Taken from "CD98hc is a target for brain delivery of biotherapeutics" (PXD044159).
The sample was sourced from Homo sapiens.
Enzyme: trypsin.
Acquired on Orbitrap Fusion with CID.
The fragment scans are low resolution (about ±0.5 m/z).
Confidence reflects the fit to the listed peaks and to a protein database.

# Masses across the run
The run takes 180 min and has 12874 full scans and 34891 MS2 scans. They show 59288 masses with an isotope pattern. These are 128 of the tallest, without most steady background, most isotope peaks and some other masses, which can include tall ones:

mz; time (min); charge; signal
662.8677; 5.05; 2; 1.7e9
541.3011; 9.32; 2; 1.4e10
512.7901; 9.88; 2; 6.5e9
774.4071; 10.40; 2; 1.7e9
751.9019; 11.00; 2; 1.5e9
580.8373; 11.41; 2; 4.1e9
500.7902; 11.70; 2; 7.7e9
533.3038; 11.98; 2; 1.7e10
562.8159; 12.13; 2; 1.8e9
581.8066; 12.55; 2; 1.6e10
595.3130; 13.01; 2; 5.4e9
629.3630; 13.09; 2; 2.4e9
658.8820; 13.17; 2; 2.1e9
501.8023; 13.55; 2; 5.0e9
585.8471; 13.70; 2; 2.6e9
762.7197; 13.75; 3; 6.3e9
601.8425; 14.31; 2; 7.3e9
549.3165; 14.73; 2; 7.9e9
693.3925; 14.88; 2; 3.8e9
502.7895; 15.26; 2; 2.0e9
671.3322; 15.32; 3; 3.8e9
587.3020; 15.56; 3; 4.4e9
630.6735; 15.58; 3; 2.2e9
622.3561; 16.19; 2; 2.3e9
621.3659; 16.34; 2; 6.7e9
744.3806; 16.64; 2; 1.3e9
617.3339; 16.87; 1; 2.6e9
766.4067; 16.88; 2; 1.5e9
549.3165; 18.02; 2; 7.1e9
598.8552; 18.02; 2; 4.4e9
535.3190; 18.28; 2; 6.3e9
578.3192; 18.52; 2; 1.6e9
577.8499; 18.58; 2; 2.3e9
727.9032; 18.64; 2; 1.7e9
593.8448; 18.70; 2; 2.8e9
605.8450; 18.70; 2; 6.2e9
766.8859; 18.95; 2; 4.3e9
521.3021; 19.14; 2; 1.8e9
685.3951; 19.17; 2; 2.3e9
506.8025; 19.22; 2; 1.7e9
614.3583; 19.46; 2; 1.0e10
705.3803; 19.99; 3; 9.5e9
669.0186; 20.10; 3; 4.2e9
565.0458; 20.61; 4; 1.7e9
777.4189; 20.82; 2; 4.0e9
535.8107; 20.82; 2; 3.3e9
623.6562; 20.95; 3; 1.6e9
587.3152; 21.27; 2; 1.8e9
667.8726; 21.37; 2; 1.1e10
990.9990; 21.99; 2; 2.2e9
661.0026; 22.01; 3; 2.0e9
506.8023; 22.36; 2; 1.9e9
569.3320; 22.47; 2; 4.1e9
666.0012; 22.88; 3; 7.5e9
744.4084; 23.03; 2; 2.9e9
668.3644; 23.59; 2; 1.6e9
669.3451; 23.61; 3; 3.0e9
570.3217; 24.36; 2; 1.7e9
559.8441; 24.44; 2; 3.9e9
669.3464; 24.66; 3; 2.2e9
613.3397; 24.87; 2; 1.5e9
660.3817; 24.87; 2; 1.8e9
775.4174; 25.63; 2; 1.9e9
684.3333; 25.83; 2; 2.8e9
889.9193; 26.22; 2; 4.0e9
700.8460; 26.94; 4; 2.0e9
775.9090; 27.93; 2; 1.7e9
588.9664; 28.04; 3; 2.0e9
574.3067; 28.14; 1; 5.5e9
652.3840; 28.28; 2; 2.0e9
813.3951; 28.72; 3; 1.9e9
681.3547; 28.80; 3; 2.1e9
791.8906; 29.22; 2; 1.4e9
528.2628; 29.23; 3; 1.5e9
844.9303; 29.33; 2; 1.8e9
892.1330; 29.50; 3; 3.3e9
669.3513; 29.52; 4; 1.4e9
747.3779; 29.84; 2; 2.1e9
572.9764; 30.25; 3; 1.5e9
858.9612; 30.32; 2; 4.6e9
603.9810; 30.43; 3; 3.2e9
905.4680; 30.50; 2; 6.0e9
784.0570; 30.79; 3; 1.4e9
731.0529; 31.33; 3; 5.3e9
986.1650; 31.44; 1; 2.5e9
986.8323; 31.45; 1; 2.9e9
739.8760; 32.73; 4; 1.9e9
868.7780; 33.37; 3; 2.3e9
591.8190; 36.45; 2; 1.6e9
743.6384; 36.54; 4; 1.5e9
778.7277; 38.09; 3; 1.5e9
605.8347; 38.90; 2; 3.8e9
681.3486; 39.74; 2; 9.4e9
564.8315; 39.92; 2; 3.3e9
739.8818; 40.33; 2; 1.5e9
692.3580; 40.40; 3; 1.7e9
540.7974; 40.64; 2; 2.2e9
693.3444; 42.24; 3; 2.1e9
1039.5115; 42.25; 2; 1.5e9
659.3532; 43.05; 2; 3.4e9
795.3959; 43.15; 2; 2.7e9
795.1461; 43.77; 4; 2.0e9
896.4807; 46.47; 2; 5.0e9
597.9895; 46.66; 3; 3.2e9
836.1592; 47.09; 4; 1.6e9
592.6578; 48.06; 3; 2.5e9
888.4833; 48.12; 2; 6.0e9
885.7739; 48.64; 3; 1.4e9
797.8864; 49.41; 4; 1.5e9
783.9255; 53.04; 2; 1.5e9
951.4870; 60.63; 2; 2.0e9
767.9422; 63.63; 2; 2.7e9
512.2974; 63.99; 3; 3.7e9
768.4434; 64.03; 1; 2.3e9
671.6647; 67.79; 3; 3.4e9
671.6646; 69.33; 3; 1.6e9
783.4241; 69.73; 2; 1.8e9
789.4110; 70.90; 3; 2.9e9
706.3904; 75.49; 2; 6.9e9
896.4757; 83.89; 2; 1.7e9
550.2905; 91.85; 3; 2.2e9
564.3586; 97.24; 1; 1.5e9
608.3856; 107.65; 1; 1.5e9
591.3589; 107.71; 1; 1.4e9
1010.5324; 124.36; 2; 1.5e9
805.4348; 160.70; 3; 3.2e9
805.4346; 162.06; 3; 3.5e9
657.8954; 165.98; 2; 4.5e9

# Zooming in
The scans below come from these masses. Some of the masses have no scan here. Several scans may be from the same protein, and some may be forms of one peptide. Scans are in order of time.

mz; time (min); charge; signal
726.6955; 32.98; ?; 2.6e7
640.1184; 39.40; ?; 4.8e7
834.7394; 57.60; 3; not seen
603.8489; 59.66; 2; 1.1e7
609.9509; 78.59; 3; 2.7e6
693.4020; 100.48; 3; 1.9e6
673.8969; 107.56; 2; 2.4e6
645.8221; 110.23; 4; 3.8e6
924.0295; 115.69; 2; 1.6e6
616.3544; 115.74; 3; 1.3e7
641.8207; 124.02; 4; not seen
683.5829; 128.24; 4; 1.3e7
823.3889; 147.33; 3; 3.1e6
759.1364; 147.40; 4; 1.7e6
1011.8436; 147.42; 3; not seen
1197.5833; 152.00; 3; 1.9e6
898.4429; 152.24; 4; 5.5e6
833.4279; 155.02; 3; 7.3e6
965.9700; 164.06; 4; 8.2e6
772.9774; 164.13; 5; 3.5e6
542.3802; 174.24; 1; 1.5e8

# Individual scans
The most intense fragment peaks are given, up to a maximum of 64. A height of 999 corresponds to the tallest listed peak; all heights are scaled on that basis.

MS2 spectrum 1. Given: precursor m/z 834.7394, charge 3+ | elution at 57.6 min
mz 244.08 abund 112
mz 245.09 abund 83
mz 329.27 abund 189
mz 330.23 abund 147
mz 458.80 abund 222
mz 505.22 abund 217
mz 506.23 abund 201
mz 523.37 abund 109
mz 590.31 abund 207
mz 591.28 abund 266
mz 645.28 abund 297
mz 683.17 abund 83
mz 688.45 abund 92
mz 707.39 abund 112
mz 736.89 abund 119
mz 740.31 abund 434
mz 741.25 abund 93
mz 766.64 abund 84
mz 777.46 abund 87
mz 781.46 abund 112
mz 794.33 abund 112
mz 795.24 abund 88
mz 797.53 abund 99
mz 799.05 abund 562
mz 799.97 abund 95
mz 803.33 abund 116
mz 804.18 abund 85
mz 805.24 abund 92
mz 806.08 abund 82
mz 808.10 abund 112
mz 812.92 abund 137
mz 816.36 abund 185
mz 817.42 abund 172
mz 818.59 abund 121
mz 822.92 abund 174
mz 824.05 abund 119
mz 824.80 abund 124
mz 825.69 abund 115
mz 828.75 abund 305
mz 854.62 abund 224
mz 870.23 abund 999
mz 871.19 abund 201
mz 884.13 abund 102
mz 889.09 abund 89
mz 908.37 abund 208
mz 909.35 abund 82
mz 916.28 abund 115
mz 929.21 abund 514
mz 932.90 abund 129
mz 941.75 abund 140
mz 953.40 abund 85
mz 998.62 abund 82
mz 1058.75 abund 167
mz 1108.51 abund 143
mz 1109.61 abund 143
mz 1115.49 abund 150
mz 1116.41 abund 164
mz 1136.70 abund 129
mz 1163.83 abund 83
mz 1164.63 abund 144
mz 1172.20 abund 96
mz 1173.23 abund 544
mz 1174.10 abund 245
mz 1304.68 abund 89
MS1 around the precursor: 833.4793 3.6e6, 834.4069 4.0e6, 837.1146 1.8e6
Proposed peptides: {"[TMT6plex]-GVSGDRDEN[Deamidated]SFSLNSSISSSAR": "speculative, 35%", "[TMT6plex]-GVSGDRDENSFSLN[Deamidated]SSISSSAR": "speculative, 30%", "[TMT6plex]-GVSGDRDENSFSLNSSISSSAR via the M+1 peak": "speculative, 30%"}
From: Microtubule-associated protein 2 (MAP2, P11137)
Assignments (top candidate):
y_17++ 929.21
parent-H2O+++ 828.75
b_5 645.28
b_7++ 458.80
y_9 908.37
b_21++ 1164.63
y_11 or y_21++ 1108.51
b_7 916.28
y_8 794.33
y_7 707.39
b_8++ 523.37
y_8-NH3 777.46
b_17++ 998.62
y_9 isotope 909.35

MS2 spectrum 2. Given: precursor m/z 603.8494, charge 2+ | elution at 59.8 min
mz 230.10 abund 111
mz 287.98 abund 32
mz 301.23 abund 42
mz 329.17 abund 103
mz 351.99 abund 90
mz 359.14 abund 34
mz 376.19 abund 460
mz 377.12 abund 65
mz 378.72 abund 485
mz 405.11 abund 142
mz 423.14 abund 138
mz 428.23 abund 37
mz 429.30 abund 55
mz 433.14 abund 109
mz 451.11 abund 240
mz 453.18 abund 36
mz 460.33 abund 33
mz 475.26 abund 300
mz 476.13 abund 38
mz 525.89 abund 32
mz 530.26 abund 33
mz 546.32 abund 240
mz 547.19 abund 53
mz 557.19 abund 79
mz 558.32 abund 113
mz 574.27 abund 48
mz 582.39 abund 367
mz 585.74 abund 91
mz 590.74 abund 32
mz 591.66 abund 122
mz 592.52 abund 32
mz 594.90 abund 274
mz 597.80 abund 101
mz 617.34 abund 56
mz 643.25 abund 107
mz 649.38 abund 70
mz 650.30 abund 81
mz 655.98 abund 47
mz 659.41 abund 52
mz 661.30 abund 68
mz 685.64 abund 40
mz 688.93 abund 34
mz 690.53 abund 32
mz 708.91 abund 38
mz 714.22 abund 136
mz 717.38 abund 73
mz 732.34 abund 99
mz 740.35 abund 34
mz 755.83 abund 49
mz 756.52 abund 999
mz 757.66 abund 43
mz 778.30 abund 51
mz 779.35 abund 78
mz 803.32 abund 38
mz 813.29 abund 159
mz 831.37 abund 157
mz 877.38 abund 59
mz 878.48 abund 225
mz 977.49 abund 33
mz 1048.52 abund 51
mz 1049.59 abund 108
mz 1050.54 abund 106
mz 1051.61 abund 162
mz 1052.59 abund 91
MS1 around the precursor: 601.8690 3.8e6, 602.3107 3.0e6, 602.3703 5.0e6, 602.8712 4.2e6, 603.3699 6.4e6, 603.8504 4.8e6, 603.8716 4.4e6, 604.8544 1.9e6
Proposed peptides: {"ETGYPLAVK[TMT6plex]": "firm, 99%"}
From: Ubiquitin carboxyl-terminal hydrolase 5 (USP5, P45974)
Assignments:
y_5 756.52
y_5++ 378.72
y_1 376.19
y_2 475.26
parent-H2O++ 594.90
y_3 546.32
b_4 451.11
b_8-H2O 813.29
b_8 831.37
a_4 423.14
b_7-H2O 714.22
b_4-H2O 433.14
b_6-H2O 643.25
b_7 732.34
b_6 661.30
y_1 isotope 377.12
y_3 isotope 547.19
y_4 659.41
y_5 isotope 757.66
y_2 isotope 476.13
y_1-NH3 359.14
y_6++ 460.33
b_3 287.98

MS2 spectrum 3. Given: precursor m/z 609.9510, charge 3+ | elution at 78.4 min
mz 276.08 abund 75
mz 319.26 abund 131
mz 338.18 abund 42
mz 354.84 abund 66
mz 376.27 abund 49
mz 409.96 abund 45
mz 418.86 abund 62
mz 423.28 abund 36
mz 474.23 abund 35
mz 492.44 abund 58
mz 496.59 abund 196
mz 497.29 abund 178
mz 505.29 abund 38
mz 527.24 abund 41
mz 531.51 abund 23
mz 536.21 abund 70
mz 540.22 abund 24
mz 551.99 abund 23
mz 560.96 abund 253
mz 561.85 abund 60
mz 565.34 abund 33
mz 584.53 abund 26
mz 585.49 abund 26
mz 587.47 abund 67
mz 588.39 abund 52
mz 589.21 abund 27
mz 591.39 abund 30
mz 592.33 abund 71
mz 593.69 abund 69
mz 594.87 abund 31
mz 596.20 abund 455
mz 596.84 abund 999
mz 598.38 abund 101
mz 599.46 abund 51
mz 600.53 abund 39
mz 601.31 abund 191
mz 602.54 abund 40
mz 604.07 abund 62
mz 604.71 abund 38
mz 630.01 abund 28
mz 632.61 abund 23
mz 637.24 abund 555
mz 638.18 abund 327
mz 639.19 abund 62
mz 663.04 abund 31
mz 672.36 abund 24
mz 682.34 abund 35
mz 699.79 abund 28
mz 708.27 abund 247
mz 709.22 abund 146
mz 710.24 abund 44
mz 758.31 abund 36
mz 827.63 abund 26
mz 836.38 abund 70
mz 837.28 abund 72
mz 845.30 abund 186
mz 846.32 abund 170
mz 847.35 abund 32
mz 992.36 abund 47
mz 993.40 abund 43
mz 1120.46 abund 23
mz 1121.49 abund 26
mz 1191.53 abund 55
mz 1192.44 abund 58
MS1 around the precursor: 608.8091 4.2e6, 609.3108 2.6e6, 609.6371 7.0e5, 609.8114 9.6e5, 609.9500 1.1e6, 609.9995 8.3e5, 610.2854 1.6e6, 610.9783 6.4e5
Proposed peptides: {"[TMT6plex]-YSSDYFQAPSDYR": "firm, 99%"}
From: Galectin-3-binding protein (LGALS3BP, Q08380)
Assignments:
y_5 637.24
b_8++ 596.20
b_7++ 560.96
y_6 708.27
b_6++ 496.59
b_5 845.30
y_6 isotope 709.22
y_5++ 319.26
y_7 836.38
y_6++ 354.84
y_7++ 418.86
b_8 1191.53
b_6 992.36
y_2 338.18
b_4 682.34
y_4 540.22
b_7 1120.46

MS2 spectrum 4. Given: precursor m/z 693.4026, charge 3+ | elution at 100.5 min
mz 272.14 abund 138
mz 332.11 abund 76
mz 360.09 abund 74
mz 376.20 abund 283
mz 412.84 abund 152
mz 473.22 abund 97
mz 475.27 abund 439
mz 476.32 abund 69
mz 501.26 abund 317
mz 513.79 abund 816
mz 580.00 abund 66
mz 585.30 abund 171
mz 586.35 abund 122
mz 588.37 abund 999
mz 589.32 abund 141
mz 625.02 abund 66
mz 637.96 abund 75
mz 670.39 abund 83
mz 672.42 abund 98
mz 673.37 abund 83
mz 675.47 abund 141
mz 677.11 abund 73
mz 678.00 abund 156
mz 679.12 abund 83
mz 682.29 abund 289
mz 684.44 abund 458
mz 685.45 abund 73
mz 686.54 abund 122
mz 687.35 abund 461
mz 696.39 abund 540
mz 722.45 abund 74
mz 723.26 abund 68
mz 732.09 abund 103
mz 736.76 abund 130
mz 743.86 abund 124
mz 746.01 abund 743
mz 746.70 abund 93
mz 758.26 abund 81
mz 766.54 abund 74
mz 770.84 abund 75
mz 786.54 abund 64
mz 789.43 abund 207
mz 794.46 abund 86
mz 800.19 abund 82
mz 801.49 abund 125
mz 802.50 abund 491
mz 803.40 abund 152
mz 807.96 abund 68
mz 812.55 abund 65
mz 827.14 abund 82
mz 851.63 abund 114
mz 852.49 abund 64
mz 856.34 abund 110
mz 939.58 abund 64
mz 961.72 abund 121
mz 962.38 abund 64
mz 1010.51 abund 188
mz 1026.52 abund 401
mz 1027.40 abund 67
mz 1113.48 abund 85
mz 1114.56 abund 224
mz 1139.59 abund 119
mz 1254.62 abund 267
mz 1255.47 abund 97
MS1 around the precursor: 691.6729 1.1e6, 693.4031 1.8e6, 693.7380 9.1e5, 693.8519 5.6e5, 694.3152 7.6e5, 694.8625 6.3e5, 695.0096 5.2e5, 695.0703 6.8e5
Proposed peptides: {"[TMT6plex]-TGLPPVTDEN[Deamidated]HVIVK[TMT6plex]": "firm, 99%"}
From: Microtubule-associated protein 2 (MAP2, P11137)
Assignments:
y_3 588.37
b_12++ 746.01
b_11++ 696.39
b_13++ 802.50
y_2 475.27
b_3 501.26
y_1 376.20
b_10 1254.62
y_12++ 789.43
b_8 1010.51
y_5++ 412.84
y_3 isotope 589.32
b_9 1139.59
y_11-H2O++ 732.09
a_3 473.22
b_10 isotope 1255.47
b_6 794.46
y_4-NH3 670.39
a_6 766.54
a_2 360.09
y_2 isotope 476.32
y_6 939.58

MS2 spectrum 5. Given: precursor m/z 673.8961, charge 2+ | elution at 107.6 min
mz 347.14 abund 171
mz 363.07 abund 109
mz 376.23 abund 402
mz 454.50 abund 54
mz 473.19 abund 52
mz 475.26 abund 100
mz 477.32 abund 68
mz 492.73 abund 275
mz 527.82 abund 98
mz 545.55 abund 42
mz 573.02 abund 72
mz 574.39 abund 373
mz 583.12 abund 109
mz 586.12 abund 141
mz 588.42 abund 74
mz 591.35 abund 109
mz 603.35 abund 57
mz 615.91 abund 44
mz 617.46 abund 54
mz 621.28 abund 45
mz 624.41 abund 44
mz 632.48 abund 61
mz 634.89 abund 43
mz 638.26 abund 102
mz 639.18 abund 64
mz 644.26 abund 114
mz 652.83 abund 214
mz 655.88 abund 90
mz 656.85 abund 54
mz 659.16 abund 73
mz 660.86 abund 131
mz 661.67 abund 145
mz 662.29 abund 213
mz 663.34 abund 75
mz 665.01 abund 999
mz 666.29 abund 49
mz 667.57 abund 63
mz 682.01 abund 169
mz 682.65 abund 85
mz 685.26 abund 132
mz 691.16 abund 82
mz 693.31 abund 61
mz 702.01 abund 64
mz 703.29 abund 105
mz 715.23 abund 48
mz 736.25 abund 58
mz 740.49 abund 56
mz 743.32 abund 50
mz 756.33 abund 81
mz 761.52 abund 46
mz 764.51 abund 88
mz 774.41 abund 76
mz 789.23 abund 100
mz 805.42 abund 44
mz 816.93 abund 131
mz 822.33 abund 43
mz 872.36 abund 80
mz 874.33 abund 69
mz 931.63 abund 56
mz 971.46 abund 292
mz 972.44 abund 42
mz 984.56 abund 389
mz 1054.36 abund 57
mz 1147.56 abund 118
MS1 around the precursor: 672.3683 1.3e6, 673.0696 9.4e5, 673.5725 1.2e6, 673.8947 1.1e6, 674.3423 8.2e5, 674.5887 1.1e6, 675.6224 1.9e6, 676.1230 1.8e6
Proposed peptides: {"AQYPIADLVK[TMT6plex]": "firm, 99%"}
From: NAD(P) transhydrogenase, mitochondrial (NNT, Q13423)
Assignments:
parent-H2O++ 665.01
y_1 376.23
y_7 984.56
y_8++ 574.39
b_9 971.46
y_7++ 492.73
y_8 1147.56
b_6 644.26
b_3 363.07
y_4 703.29
y_9++ 638.26
y_2 475.26
b_8 872.36
y_5 774.41
y_3 588.42
b_9 isotope 972.44

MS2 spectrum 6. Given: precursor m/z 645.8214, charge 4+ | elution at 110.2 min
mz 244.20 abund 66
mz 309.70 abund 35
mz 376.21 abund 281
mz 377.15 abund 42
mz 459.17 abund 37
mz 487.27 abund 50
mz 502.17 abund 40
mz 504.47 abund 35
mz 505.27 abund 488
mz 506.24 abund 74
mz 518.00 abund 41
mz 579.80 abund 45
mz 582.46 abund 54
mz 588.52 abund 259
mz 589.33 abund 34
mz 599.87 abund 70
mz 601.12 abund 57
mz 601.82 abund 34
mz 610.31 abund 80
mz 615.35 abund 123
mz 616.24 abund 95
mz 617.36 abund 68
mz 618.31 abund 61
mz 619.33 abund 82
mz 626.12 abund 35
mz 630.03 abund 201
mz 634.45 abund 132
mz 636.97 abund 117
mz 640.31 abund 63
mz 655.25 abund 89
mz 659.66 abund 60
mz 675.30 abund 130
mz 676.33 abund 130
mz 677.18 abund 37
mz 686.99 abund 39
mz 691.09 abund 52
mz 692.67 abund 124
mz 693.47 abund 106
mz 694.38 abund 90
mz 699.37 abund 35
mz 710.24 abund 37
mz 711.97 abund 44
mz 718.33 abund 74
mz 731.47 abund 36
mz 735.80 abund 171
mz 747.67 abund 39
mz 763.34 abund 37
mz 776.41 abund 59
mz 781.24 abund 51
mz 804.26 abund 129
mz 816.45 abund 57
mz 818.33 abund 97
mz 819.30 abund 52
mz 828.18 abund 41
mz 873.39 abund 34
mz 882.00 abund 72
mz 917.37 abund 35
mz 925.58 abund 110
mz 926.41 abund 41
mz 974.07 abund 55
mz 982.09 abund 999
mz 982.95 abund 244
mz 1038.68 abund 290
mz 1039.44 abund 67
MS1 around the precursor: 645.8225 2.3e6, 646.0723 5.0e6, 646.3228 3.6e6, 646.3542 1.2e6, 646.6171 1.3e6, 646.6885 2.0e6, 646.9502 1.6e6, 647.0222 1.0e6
Proposed peptides: {"VAM[Oxidation]SHFEPNEYIHYDLLEK[TMT6plex]": "good, 95%"}
From: Aconitate hydratase, mitochondrial (ACO2, Q99798)
Assignments:
b_16++ 982.09
y_2 505.27
b_17++ 1038.68
y_1 376.21
y_12+++ 588.52
b_18+++ 735.80
y_17+++ 804.26
b_17+++ 692.67
b_15++ 925.58
b_7 818.33
b_16+++ 655.25
y_2 isotope 506.24
y_12++ 882.00
y_10++ 776.41
b_7 isotope 819.30
y_2-H2O 487.27
b_10++ 579.80
y_9++ 711.97
y_1 isotope 377.15
y_4 731.47

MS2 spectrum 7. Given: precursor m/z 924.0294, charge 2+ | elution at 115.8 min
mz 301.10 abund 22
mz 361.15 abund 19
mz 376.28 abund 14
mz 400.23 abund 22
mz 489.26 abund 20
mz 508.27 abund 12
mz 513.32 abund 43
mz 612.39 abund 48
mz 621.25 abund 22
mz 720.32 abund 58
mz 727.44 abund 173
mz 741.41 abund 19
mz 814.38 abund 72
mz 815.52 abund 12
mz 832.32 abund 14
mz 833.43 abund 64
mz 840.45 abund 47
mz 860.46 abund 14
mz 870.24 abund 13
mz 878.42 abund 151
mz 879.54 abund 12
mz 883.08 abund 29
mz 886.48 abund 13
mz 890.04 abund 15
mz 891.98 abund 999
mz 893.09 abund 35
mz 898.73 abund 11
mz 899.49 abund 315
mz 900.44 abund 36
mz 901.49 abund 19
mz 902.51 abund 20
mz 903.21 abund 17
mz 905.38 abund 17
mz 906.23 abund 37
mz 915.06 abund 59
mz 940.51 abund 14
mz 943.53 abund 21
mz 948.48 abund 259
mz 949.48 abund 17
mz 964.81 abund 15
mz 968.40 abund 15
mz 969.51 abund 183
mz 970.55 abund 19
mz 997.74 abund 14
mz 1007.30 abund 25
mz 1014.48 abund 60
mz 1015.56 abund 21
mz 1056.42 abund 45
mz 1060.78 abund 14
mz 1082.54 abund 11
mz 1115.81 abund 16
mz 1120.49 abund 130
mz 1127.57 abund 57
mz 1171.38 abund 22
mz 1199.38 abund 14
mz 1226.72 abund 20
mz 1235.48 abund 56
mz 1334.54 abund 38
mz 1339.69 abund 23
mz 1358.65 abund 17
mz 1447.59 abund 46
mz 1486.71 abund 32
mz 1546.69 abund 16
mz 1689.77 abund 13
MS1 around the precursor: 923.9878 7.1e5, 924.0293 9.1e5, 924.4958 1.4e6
Proposed peptides: {"HEQILVLDPPTDLK[TMT6plex]": "firm, 99%"}
From: Vesicle-associated membrane protein-associated protein A (VAPA, Q9P0L0)
Assignments:
y_6 899.49
b_8 948.48
y_11++ or b_13-H2O++ 727.44
b_7 833.43
y_7 1014.48
parent-H2O++ 915.06
b_6 720.32
y_8 1127.57
y_6 isotope 900.44
y_10 1339.69
b_5 621.25
y_7 isotope 1015.56
y_2 489.26
b_12 1358.65
b_8 isotope 949.48

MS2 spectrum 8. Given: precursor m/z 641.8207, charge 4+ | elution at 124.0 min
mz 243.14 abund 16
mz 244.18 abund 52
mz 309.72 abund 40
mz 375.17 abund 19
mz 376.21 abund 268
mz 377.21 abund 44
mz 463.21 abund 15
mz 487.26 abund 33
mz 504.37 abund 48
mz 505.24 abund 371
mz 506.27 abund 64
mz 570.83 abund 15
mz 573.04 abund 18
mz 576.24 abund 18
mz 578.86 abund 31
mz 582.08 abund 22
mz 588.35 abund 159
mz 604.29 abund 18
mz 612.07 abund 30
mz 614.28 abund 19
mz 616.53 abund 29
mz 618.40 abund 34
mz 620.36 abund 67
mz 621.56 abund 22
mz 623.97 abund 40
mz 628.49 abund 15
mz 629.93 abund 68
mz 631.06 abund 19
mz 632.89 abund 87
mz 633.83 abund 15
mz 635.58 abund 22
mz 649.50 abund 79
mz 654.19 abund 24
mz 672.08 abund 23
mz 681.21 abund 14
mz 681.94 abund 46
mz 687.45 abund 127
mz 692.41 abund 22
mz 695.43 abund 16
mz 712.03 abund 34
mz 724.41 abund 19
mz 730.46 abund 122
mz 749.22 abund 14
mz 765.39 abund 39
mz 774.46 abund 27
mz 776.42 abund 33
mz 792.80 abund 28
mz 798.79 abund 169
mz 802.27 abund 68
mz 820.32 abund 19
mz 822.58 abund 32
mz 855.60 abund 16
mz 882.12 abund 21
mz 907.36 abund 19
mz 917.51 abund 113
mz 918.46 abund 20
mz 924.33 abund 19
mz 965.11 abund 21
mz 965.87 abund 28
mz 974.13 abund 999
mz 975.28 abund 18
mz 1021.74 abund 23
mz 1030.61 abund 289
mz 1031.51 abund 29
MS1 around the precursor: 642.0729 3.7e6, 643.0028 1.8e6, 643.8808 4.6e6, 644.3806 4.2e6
Relative to scan 6, this peptide measures about 16.00 Da lighter. Shared peaks include that scan's y_1, y_2, y_9++, y_10++, y_12++ and y_12+++. Shifted by that mass, divided by the ion's charge: that scan's b_7 to 802.27, b_15++ to 917.51, b_16++ to 974.13, b_17++ to 1030.61, b_17+++ to 687.45.
Proposed peptides: {"VAMSHFEPNEYIHYDLLEK[TMT6plex]": "firm, 99%"}
From: Aconitate hydratase, mitochondrial (ACO2, Q99798)
Assignments:
b_16++ 974.13
y_2 505.24
b_17++ 1030.61
y_1 376.21
y_17+++ 798.79
y_12+++ 588.35
b_17+++ 687.45
b_18+++ 730.46
b_15++ 917.51
b_7 802.27
y_2 isotope 506.27
y_1 isotope 377.21
y_3++ 309.72
y_3 618.40
y_9++ 712.03
y_2-H2O 487.26
y_10++ 776.42
y_12++ 882.12

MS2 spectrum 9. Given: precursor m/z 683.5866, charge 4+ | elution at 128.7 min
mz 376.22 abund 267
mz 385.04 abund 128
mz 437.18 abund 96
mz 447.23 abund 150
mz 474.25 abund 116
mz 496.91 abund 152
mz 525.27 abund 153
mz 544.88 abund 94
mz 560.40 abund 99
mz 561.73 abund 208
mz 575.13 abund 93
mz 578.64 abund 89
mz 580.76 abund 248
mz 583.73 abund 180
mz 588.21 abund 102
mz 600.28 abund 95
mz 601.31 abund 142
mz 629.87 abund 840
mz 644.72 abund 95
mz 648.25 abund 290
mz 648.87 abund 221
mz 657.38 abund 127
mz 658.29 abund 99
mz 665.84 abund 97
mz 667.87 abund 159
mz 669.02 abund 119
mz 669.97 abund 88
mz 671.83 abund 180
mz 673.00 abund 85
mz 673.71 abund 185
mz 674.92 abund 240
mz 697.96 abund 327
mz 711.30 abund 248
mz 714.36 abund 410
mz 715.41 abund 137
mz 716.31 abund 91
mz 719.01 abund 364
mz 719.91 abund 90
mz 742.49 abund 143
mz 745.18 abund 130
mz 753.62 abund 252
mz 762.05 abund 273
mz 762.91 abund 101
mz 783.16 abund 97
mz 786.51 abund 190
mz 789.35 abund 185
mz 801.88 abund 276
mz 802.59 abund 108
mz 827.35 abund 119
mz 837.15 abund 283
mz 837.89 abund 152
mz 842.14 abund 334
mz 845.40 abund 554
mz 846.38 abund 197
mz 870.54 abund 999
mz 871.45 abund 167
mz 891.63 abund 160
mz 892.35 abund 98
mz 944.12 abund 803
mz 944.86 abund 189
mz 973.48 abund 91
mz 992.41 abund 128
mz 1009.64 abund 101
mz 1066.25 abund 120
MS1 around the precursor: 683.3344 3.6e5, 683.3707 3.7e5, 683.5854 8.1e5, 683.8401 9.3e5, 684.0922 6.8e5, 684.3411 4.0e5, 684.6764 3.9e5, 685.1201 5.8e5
Proposed peptides: {"[TMT6plex]-ELELMFGC[Carbamidomethyl]QVEGDAAETPPRPR": "firm, 99%"}
From: Dual specificity mitogen-activated protein kinase kinase 1 (MAP2K1, Q02750)
Assignments:
y_16++ 870.54
y_17+++ 629.87
y_17++ 944.12
b_5 845.40
b_4 714.36
b_10++ 719.01
y_15++ 842.14
y_13++ 697.96
y_12++ 648.25
y_14++ 762.05
b_5 isotope 846.38
y_11++ 583.73
y_4 525.27
b_3 601.31
b_4 isotope 715.41
b_6 992.41
y_19++ 1066.25
y_18++ 1009.64

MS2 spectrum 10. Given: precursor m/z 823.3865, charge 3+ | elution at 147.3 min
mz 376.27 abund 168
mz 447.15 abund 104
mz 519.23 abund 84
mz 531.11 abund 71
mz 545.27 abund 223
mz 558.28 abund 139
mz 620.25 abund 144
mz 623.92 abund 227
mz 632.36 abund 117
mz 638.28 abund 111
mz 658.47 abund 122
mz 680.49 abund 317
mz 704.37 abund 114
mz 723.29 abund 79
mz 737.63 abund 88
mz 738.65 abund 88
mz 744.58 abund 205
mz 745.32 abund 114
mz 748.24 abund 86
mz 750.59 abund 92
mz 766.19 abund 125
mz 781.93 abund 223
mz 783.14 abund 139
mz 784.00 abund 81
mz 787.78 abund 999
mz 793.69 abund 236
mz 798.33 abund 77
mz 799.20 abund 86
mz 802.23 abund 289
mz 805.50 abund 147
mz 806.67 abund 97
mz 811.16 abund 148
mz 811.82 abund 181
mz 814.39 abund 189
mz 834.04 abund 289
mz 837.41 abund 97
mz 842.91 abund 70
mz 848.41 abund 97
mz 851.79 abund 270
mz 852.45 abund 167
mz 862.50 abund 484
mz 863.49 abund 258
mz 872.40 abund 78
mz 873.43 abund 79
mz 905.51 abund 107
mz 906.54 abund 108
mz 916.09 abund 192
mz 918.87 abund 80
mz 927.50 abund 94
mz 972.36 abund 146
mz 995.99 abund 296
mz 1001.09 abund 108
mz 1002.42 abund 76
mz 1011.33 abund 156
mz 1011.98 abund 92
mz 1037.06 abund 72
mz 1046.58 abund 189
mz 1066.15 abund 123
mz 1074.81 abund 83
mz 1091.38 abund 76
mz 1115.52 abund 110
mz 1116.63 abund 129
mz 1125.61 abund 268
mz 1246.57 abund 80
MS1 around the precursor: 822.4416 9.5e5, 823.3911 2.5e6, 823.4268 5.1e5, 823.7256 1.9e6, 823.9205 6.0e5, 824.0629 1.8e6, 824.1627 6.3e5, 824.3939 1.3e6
Proposed peptides: {"[TMT6plex]-AAFGQGSGPIMLDEVQC[Carbamidomethyl]TGTEA": "good, 90%"}
From: Galectin-3-binding protein (LGALS3BP, Q08380)
Assignments:
b_12++ 680.49
b_17++ 995.99
b_20++ 1125.61
b_11++ 623.92
b_16++ 916.09
b_18++ 1046.58
y_6-H2O 620.25
b_4-H2O or b_10++ 558.28
y_7 766.19
b_19-H2O++ 1066.15
b_5 704.37
y_6 638.28
b_10 1115.52
b_8 905.51
b_7 848.41
y_7-H2O 748.24
b_3 519.23
b_11 1246.57
b_9 1002.42
y_10-H2O 1091.38
b_15-H2O++ 842.91

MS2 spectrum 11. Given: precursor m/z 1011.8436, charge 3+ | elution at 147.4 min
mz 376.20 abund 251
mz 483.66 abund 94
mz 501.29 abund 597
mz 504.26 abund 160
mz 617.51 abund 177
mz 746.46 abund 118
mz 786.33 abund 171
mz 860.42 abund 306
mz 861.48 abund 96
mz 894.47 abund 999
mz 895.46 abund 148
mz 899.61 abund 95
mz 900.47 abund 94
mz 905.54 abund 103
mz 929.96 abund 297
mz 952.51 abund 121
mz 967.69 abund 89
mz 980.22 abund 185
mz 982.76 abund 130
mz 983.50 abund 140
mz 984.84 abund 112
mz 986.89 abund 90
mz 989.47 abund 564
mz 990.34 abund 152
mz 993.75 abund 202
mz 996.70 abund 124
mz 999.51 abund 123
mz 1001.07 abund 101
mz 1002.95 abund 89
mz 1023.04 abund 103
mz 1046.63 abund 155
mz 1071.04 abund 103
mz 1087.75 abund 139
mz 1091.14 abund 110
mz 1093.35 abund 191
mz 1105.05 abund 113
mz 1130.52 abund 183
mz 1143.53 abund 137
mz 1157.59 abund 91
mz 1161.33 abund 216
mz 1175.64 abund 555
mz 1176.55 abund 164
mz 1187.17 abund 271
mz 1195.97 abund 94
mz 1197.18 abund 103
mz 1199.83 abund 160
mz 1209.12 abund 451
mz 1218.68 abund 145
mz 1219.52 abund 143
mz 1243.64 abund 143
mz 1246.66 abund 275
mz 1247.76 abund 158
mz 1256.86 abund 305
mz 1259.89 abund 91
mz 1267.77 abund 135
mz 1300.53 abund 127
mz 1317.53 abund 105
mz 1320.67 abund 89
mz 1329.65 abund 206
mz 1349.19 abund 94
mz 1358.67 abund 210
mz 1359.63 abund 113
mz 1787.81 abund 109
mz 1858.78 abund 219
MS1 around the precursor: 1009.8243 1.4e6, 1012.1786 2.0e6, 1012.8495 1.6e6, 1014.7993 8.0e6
Proposed peptides: {"[TMT6plex]-GLTPPASYNLDDDQAAWENELQK[TMT6plex]": "firm, 99%"}
From: ELKS/Rab6-interacting/CAST family member 1 (ERC1, Q8IUD2)
Assignments:
b_15++ 894.47
b_3 501.29
y_6 989.47
y_7 1175.64
b_20++ 1209.12
y_5 860.42
b_21-H2O++ 1256.86
b_16++ 929.96
y_8 1246.66
y_1 376.20
b_16 1858.78
b_11 1358.67
b_22++ 1329.65
b_9 1130.52
y_7 isotope 1176.55
y_2 504.26
y_8 isotope 1247.76
y_6 isotope 990.34
y_19++ 1218.68
b_10 1243.64
b_18++ 1087.75
y_14++ 952.51
y_4 746.46
b_11 isotope 1359.63
y_16++ 1091.14
b_15 1787.81
y_21++ or y_9 1317.53
b_17++ 1023.04
y_5 isotope 861.48
y_7-H2O 1157.59
b_22-H2O++ 1320.67

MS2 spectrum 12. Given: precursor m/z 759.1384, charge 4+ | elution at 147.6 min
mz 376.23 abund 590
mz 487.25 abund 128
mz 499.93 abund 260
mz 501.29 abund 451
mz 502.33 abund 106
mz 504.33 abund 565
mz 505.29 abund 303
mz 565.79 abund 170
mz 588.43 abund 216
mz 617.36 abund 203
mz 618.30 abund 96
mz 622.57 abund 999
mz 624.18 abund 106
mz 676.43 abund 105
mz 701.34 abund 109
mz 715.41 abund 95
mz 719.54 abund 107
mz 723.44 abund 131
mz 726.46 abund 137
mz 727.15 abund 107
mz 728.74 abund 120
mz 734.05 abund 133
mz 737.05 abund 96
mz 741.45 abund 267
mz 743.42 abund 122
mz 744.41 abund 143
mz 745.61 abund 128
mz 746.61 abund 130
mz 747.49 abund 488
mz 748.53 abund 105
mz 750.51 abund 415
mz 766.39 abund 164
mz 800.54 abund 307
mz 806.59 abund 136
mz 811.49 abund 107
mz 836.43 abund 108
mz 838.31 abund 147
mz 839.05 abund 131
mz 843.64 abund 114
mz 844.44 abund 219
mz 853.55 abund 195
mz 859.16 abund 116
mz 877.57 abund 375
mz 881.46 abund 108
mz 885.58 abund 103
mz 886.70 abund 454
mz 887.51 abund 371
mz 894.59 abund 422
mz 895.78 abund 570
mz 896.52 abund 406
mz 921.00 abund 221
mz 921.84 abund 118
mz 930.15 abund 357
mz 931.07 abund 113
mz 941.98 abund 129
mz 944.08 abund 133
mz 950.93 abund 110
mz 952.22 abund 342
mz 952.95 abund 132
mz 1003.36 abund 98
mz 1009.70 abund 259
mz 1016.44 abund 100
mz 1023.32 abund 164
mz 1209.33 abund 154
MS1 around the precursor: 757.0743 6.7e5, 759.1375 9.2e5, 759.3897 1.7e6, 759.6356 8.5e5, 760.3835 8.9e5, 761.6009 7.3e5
Same neutral mass as scan 11, at another charge and at about the same time. The peaks in common include that scan's b_3, b_15++, b_16++, b_20++, y_1, y_2 and y_14++.
Proposed peptides: {"[TMT6plex]-GLTPPASYNLDDDQAAWENELQK[TMT6plex]": "firm, 99%"}
From: ELKS/Rab6-interacting/CAST family member 1 (ERC1, Q8IUD2)
Assignments:
y_1 376.23
y_13++ 895.78
y_2 504.33
b_3 501.29
b_15++ 894.59
b_16++ 930.15
y_14++ 952.22
y_15++ 1009.70
b_16-H2O++ 921.00
y_7++ 588.43
y_3 617.36
b_7 853.55
b_6 766.39
b_20++ 1209.33
y_12++ 838.31
y_10++ 723.44
y_2-NH3 487.25
b_14++ 859.16
b_3 isotope 502.33
b_15-H2O++ 885.58
b_8 1016.44
y_3 isotope 618.30

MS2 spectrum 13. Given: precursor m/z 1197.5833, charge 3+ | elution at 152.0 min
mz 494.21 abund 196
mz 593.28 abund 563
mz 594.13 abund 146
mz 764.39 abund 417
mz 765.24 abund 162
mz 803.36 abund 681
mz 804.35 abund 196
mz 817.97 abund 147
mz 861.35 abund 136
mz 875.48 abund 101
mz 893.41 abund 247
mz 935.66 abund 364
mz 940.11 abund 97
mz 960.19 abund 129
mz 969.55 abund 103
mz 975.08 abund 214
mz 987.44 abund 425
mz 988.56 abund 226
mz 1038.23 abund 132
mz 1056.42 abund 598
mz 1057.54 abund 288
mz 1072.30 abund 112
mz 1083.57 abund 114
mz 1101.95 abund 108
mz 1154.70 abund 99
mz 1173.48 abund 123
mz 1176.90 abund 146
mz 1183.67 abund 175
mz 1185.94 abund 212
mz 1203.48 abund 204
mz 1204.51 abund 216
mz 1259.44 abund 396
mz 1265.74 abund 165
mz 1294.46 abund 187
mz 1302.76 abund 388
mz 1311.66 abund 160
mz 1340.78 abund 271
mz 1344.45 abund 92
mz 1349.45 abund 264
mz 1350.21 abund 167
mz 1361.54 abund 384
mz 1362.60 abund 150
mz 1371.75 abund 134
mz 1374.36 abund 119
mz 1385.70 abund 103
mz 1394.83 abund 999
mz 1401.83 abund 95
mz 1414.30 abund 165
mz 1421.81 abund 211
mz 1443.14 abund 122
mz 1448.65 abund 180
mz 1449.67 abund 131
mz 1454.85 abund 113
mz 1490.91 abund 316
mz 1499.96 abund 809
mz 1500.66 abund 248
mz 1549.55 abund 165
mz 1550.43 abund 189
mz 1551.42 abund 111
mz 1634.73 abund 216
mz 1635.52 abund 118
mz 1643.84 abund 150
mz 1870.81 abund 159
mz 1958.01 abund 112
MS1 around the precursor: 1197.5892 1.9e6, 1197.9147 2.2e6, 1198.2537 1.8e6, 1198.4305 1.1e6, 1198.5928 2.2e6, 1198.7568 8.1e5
Proposed peptides: {"[TMT6plex]-YTVPLPSPVQDSENLSGESGTFYEGTDDK[TMT6plex]": "firm, 99%"}
From: Microtubule-associated protein 2 (MAP2, P11137)
Assignments:
y_24++ 1394.83
y_26++ 1499.96
b_5 803.36
y_7 1056.42
b_3 593.28
b_7 987.44
y_5 764.39
y_22++ 1302.76
y_10 1361.54
b_15++ 935.66
y_7 isotope 1057.54
b_23-H2O++ 1340.78
b_23++ 1349.45
y_6 893.41
b_7 isotope 988.56
y_20++ 1204.51
y_13 1634.73
y_16++ 975.08
y_8 1203.48
b_2 494.21
b_5 isotope 804.35
y_11 1448.65
b_9 1183.67
y_27++ 1549.55
b_24++ 1414.30
y_5 isotope 765.24
b_10 1311.66
y_10 isotope 1362.60
y_13++ 817.97
b_3 isotope 594.13
y_14++ 861.35
y_11 isotope 1449.67
b_18++ 1072.30
b_7-H2O 969.55
y_24-H2O++ 1385.70
y_10-NH3 1344.45

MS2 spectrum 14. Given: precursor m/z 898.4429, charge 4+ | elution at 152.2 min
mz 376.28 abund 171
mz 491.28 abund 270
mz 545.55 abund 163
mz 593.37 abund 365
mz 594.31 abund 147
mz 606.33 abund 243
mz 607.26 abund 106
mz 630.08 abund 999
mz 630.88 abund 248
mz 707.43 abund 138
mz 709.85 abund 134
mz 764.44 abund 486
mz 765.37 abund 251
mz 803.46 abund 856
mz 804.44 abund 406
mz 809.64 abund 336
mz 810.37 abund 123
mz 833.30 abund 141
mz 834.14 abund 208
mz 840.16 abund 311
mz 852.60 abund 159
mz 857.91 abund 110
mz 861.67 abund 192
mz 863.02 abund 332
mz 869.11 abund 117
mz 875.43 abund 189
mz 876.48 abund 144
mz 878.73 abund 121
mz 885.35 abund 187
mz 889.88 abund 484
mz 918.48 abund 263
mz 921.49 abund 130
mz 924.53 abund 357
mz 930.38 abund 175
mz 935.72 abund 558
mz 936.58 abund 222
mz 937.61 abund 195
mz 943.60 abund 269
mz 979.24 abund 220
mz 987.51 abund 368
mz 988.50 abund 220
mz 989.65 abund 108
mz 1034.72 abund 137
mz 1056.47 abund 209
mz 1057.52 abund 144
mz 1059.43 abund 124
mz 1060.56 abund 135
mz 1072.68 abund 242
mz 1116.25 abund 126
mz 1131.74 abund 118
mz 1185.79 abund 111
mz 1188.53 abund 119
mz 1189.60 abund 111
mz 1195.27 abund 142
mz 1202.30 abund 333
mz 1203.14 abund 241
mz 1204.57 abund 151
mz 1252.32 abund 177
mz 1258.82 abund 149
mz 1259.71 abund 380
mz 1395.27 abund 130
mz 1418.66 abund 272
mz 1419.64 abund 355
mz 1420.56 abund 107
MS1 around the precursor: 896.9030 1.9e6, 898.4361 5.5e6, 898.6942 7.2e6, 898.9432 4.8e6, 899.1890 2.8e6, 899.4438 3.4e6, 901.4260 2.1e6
Same neutral mass as scan 13, at another charge and at about the same time. Shared peaks include that scan's b_3, b_5, b_7, b_15++, y_5, y_7, y_14++ and y_20++.
Proposed peptides: {"[TMT6plex]-YTVPLPSPVQDSENLSGESGTFYEGTDDK[TMT6plex]": "good, 90%"}
From: Microtubule-associated protein 2 (MAP2, P11137)
Assignments:
b_5 803.46
b_15++ 935.72
y_5 764.44
b_5 isotope 804.44
b_7 987.51
b_3 593.37
y_2 491.28
y_5 isotope 765.37
y_3 606.33
b_7 isotope 988.50
b_16++ 979.24
y_7 1056.47
y_14++ 861.67
y_6-H2O 875.43
y_1 376.28
y_20++ 1204.57
b_3 isotope 594.31
y_7 isotope 1057.52
y_4 707.43
b_21-H2O++ 1185.79
y_3 isotope 607.26

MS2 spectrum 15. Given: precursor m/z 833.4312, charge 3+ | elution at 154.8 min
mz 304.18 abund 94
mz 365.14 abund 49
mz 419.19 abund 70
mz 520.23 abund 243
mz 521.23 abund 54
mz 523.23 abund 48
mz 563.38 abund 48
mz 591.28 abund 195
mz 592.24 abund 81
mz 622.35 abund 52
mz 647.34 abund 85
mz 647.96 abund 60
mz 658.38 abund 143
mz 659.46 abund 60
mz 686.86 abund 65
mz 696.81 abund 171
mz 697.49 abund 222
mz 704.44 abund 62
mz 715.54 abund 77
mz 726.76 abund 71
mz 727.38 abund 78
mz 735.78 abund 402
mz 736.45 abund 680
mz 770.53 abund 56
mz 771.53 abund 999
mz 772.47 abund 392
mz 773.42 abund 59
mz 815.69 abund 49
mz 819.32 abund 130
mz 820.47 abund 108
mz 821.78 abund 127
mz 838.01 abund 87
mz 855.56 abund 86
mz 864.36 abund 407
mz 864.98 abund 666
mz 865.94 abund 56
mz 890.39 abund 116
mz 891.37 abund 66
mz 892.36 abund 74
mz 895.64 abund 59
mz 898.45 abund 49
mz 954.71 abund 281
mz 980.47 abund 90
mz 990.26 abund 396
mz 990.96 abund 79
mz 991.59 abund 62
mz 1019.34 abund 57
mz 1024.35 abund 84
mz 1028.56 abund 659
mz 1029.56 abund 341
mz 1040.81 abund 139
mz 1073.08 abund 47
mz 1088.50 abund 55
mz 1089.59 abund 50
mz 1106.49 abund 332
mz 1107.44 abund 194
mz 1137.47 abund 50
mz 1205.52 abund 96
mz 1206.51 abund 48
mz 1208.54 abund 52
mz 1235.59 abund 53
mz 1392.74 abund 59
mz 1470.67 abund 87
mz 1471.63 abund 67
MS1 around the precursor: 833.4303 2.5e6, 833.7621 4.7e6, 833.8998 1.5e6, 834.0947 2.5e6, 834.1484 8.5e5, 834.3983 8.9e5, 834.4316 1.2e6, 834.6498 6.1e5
Proposed peptides: {"[TMT6plex]-LSVEIPC[Carbamidomethyl]PPAVSEADLATDER": "good, 90%"}
From: Microtubule-associated protein 2 (MAP2, P11137)
Assignments:
b_5 771.53
b_7 1028.56
y_16++ 864.36
y_14++ 735.78
b_17++ 990.26
b_5 isotope 772.47
b_7 isotope 1029.56
y_10 1106.49
b_16++ 954.71
y_4 520.23
y_5 591.28
y_10 isotope 1107.44
b_11++ 696.81
b_4 658.38
b_18++ 1040.81
y_7 819.32
y_8 890.39
y_11 1205.52
y_2 304.18
y_14 1470.67
y_16-H2O++ 855.56
b_10++ 647.34
y_5 isotope 592.24
y_3 419.19
y_14 isotope 1471.63
y_8 isotope 891.37
y_6 704.44
b_4 isotope 659.46
b_11 1392.74
y_9 1019.34
y_10-H2O 1088.50
y_4 isotope 521.23
y_11 isotope 1206.51

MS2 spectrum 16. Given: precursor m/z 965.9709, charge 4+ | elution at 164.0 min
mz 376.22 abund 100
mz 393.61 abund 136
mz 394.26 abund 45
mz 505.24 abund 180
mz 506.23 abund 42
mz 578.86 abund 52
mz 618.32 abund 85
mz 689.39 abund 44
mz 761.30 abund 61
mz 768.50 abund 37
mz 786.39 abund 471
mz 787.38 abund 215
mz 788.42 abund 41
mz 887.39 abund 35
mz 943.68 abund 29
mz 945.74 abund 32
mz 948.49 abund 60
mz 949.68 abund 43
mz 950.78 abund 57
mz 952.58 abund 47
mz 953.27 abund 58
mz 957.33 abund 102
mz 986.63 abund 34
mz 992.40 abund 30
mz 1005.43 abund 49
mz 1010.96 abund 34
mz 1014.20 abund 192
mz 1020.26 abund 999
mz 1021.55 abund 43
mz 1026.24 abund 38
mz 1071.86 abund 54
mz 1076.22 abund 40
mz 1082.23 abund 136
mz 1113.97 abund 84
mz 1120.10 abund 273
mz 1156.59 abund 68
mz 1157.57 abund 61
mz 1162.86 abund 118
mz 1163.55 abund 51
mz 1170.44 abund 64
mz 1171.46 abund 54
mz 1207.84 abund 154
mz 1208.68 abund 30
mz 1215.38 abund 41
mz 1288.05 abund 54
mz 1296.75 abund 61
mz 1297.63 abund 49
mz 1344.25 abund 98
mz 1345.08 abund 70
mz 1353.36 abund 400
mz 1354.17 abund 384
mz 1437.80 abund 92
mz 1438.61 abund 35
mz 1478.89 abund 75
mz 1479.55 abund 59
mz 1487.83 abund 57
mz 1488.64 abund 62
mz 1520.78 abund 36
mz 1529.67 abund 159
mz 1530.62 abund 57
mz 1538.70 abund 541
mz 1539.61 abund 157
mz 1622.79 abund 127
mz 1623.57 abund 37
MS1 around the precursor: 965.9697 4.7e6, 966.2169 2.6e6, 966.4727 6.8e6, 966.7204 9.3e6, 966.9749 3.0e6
Proposed peptides: {"GHDLSPLASDILTNTSGSMDEGDDYLPATTPALEK[TMT6plex]": "good, 90%"}
From: Microtubule-associated protein 2 (MAP2, P11137)
Assignments:
y_5 786.39
b_26++ 1353.36
y_19++ 1120.10
y_5 isotope 787.38
y_2 505.24
y_5++ 393.61
b_16 1622.79
y_1 376.22
b_26-H2O++ 1344.25
y_3 618.32
y_9 1156.59
b_29++ 1487.83
y_9++ 578.86
y_20++ 1163.55
y_4 689.39
y_2 isotope 506.23
y_6 887.39

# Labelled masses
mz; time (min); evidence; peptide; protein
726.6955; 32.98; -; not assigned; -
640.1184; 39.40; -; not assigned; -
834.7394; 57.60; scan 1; [TMT6plex]-GVSGDRDEN[Deamidated]SFSLNSSISSSAR (modification uncertain); MAP2
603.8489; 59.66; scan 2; ETGYPLAVK[TMT6plex]; USP5
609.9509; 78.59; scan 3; [TMT6plex]-YSSDYFQAPSDYR; LGALS3BP
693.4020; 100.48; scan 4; [TMT6plex]-TGLPPVTDEN[Deamidated]HVIVK[TMT6plex]; MAP2
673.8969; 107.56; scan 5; AQYPIADLVK[TMT6plex]; NNT
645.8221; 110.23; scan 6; VAM[Oxidation]SHFEPNEYIHYDLLEK[TMT6plex]; ACO2
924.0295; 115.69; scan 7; HEQILVLDPPTDLK[TMT6plex]; VAPA
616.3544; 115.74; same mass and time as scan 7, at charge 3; HEQILVLDPPTDLK[TMT6plex]; VAPA
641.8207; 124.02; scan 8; VAMSHFEPNEYIHYDLLEK[TMT6plex]; ACO2
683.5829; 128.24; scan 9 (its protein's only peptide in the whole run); [TMT6plex]-ELELMFGC[Carbamidomethyl]QVEGDAAETPPRPR; MAP2K1 (rests on one peptide)
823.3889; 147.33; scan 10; [TMT6plex]-AAFGQGSGPIMLDEVQC[Carbamidomethyl]TGTEA; LGALS3BP
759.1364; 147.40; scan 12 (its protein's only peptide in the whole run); [TMT6plex]-GLTPPASYNLDDDQAAWENELQK[TMT6plex]; ERC1 (rests on one peptide)
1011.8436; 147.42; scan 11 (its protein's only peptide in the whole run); [TMT6plex]-GLTPPASYNLDDDQAAWENELQK[TMT6plex]; ERC1 (rests on one peptide)
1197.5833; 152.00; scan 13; [TMT6plex]-YTVPLPSPVQDSENLSGESGTFYEGTDDK[TMT6plex]; MAP2
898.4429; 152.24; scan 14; [TMT6plex]-YTVPLPSPVQDSENLSGESGTFYEGTDDK[TMT6plex]; MAP2
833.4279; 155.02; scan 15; [TMT6plex]-LSVEIPC[Carbamidomethyl]PPAVSEADLATDER; MAP2
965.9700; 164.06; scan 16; GHDLSPLASDILTNTSGSMDEGDDYLPATTPALEK[TMT6plex]; MAP2
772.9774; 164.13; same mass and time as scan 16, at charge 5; GHDLSPLASDILTNTSGSMDEGDDYLPATTPALEK[TMT6plex]; MAP2
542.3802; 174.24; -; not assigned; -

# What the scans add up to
- Scans 1, 4, 13, 14, 15 and 16: 5 peptides of Microtubule-associated protein 2 (MAP2, P11137). These scans cover residues 721-755, 845-859, 875-903, 1169-1189 and 1553-1574 of its 1827 residues.
- Scans 3 and 10: 2 peptides of Galectin-3-binding protein (LGALS3BP, Q08380). These scans cover residues 77-98 and 442-454 of its 585 residues.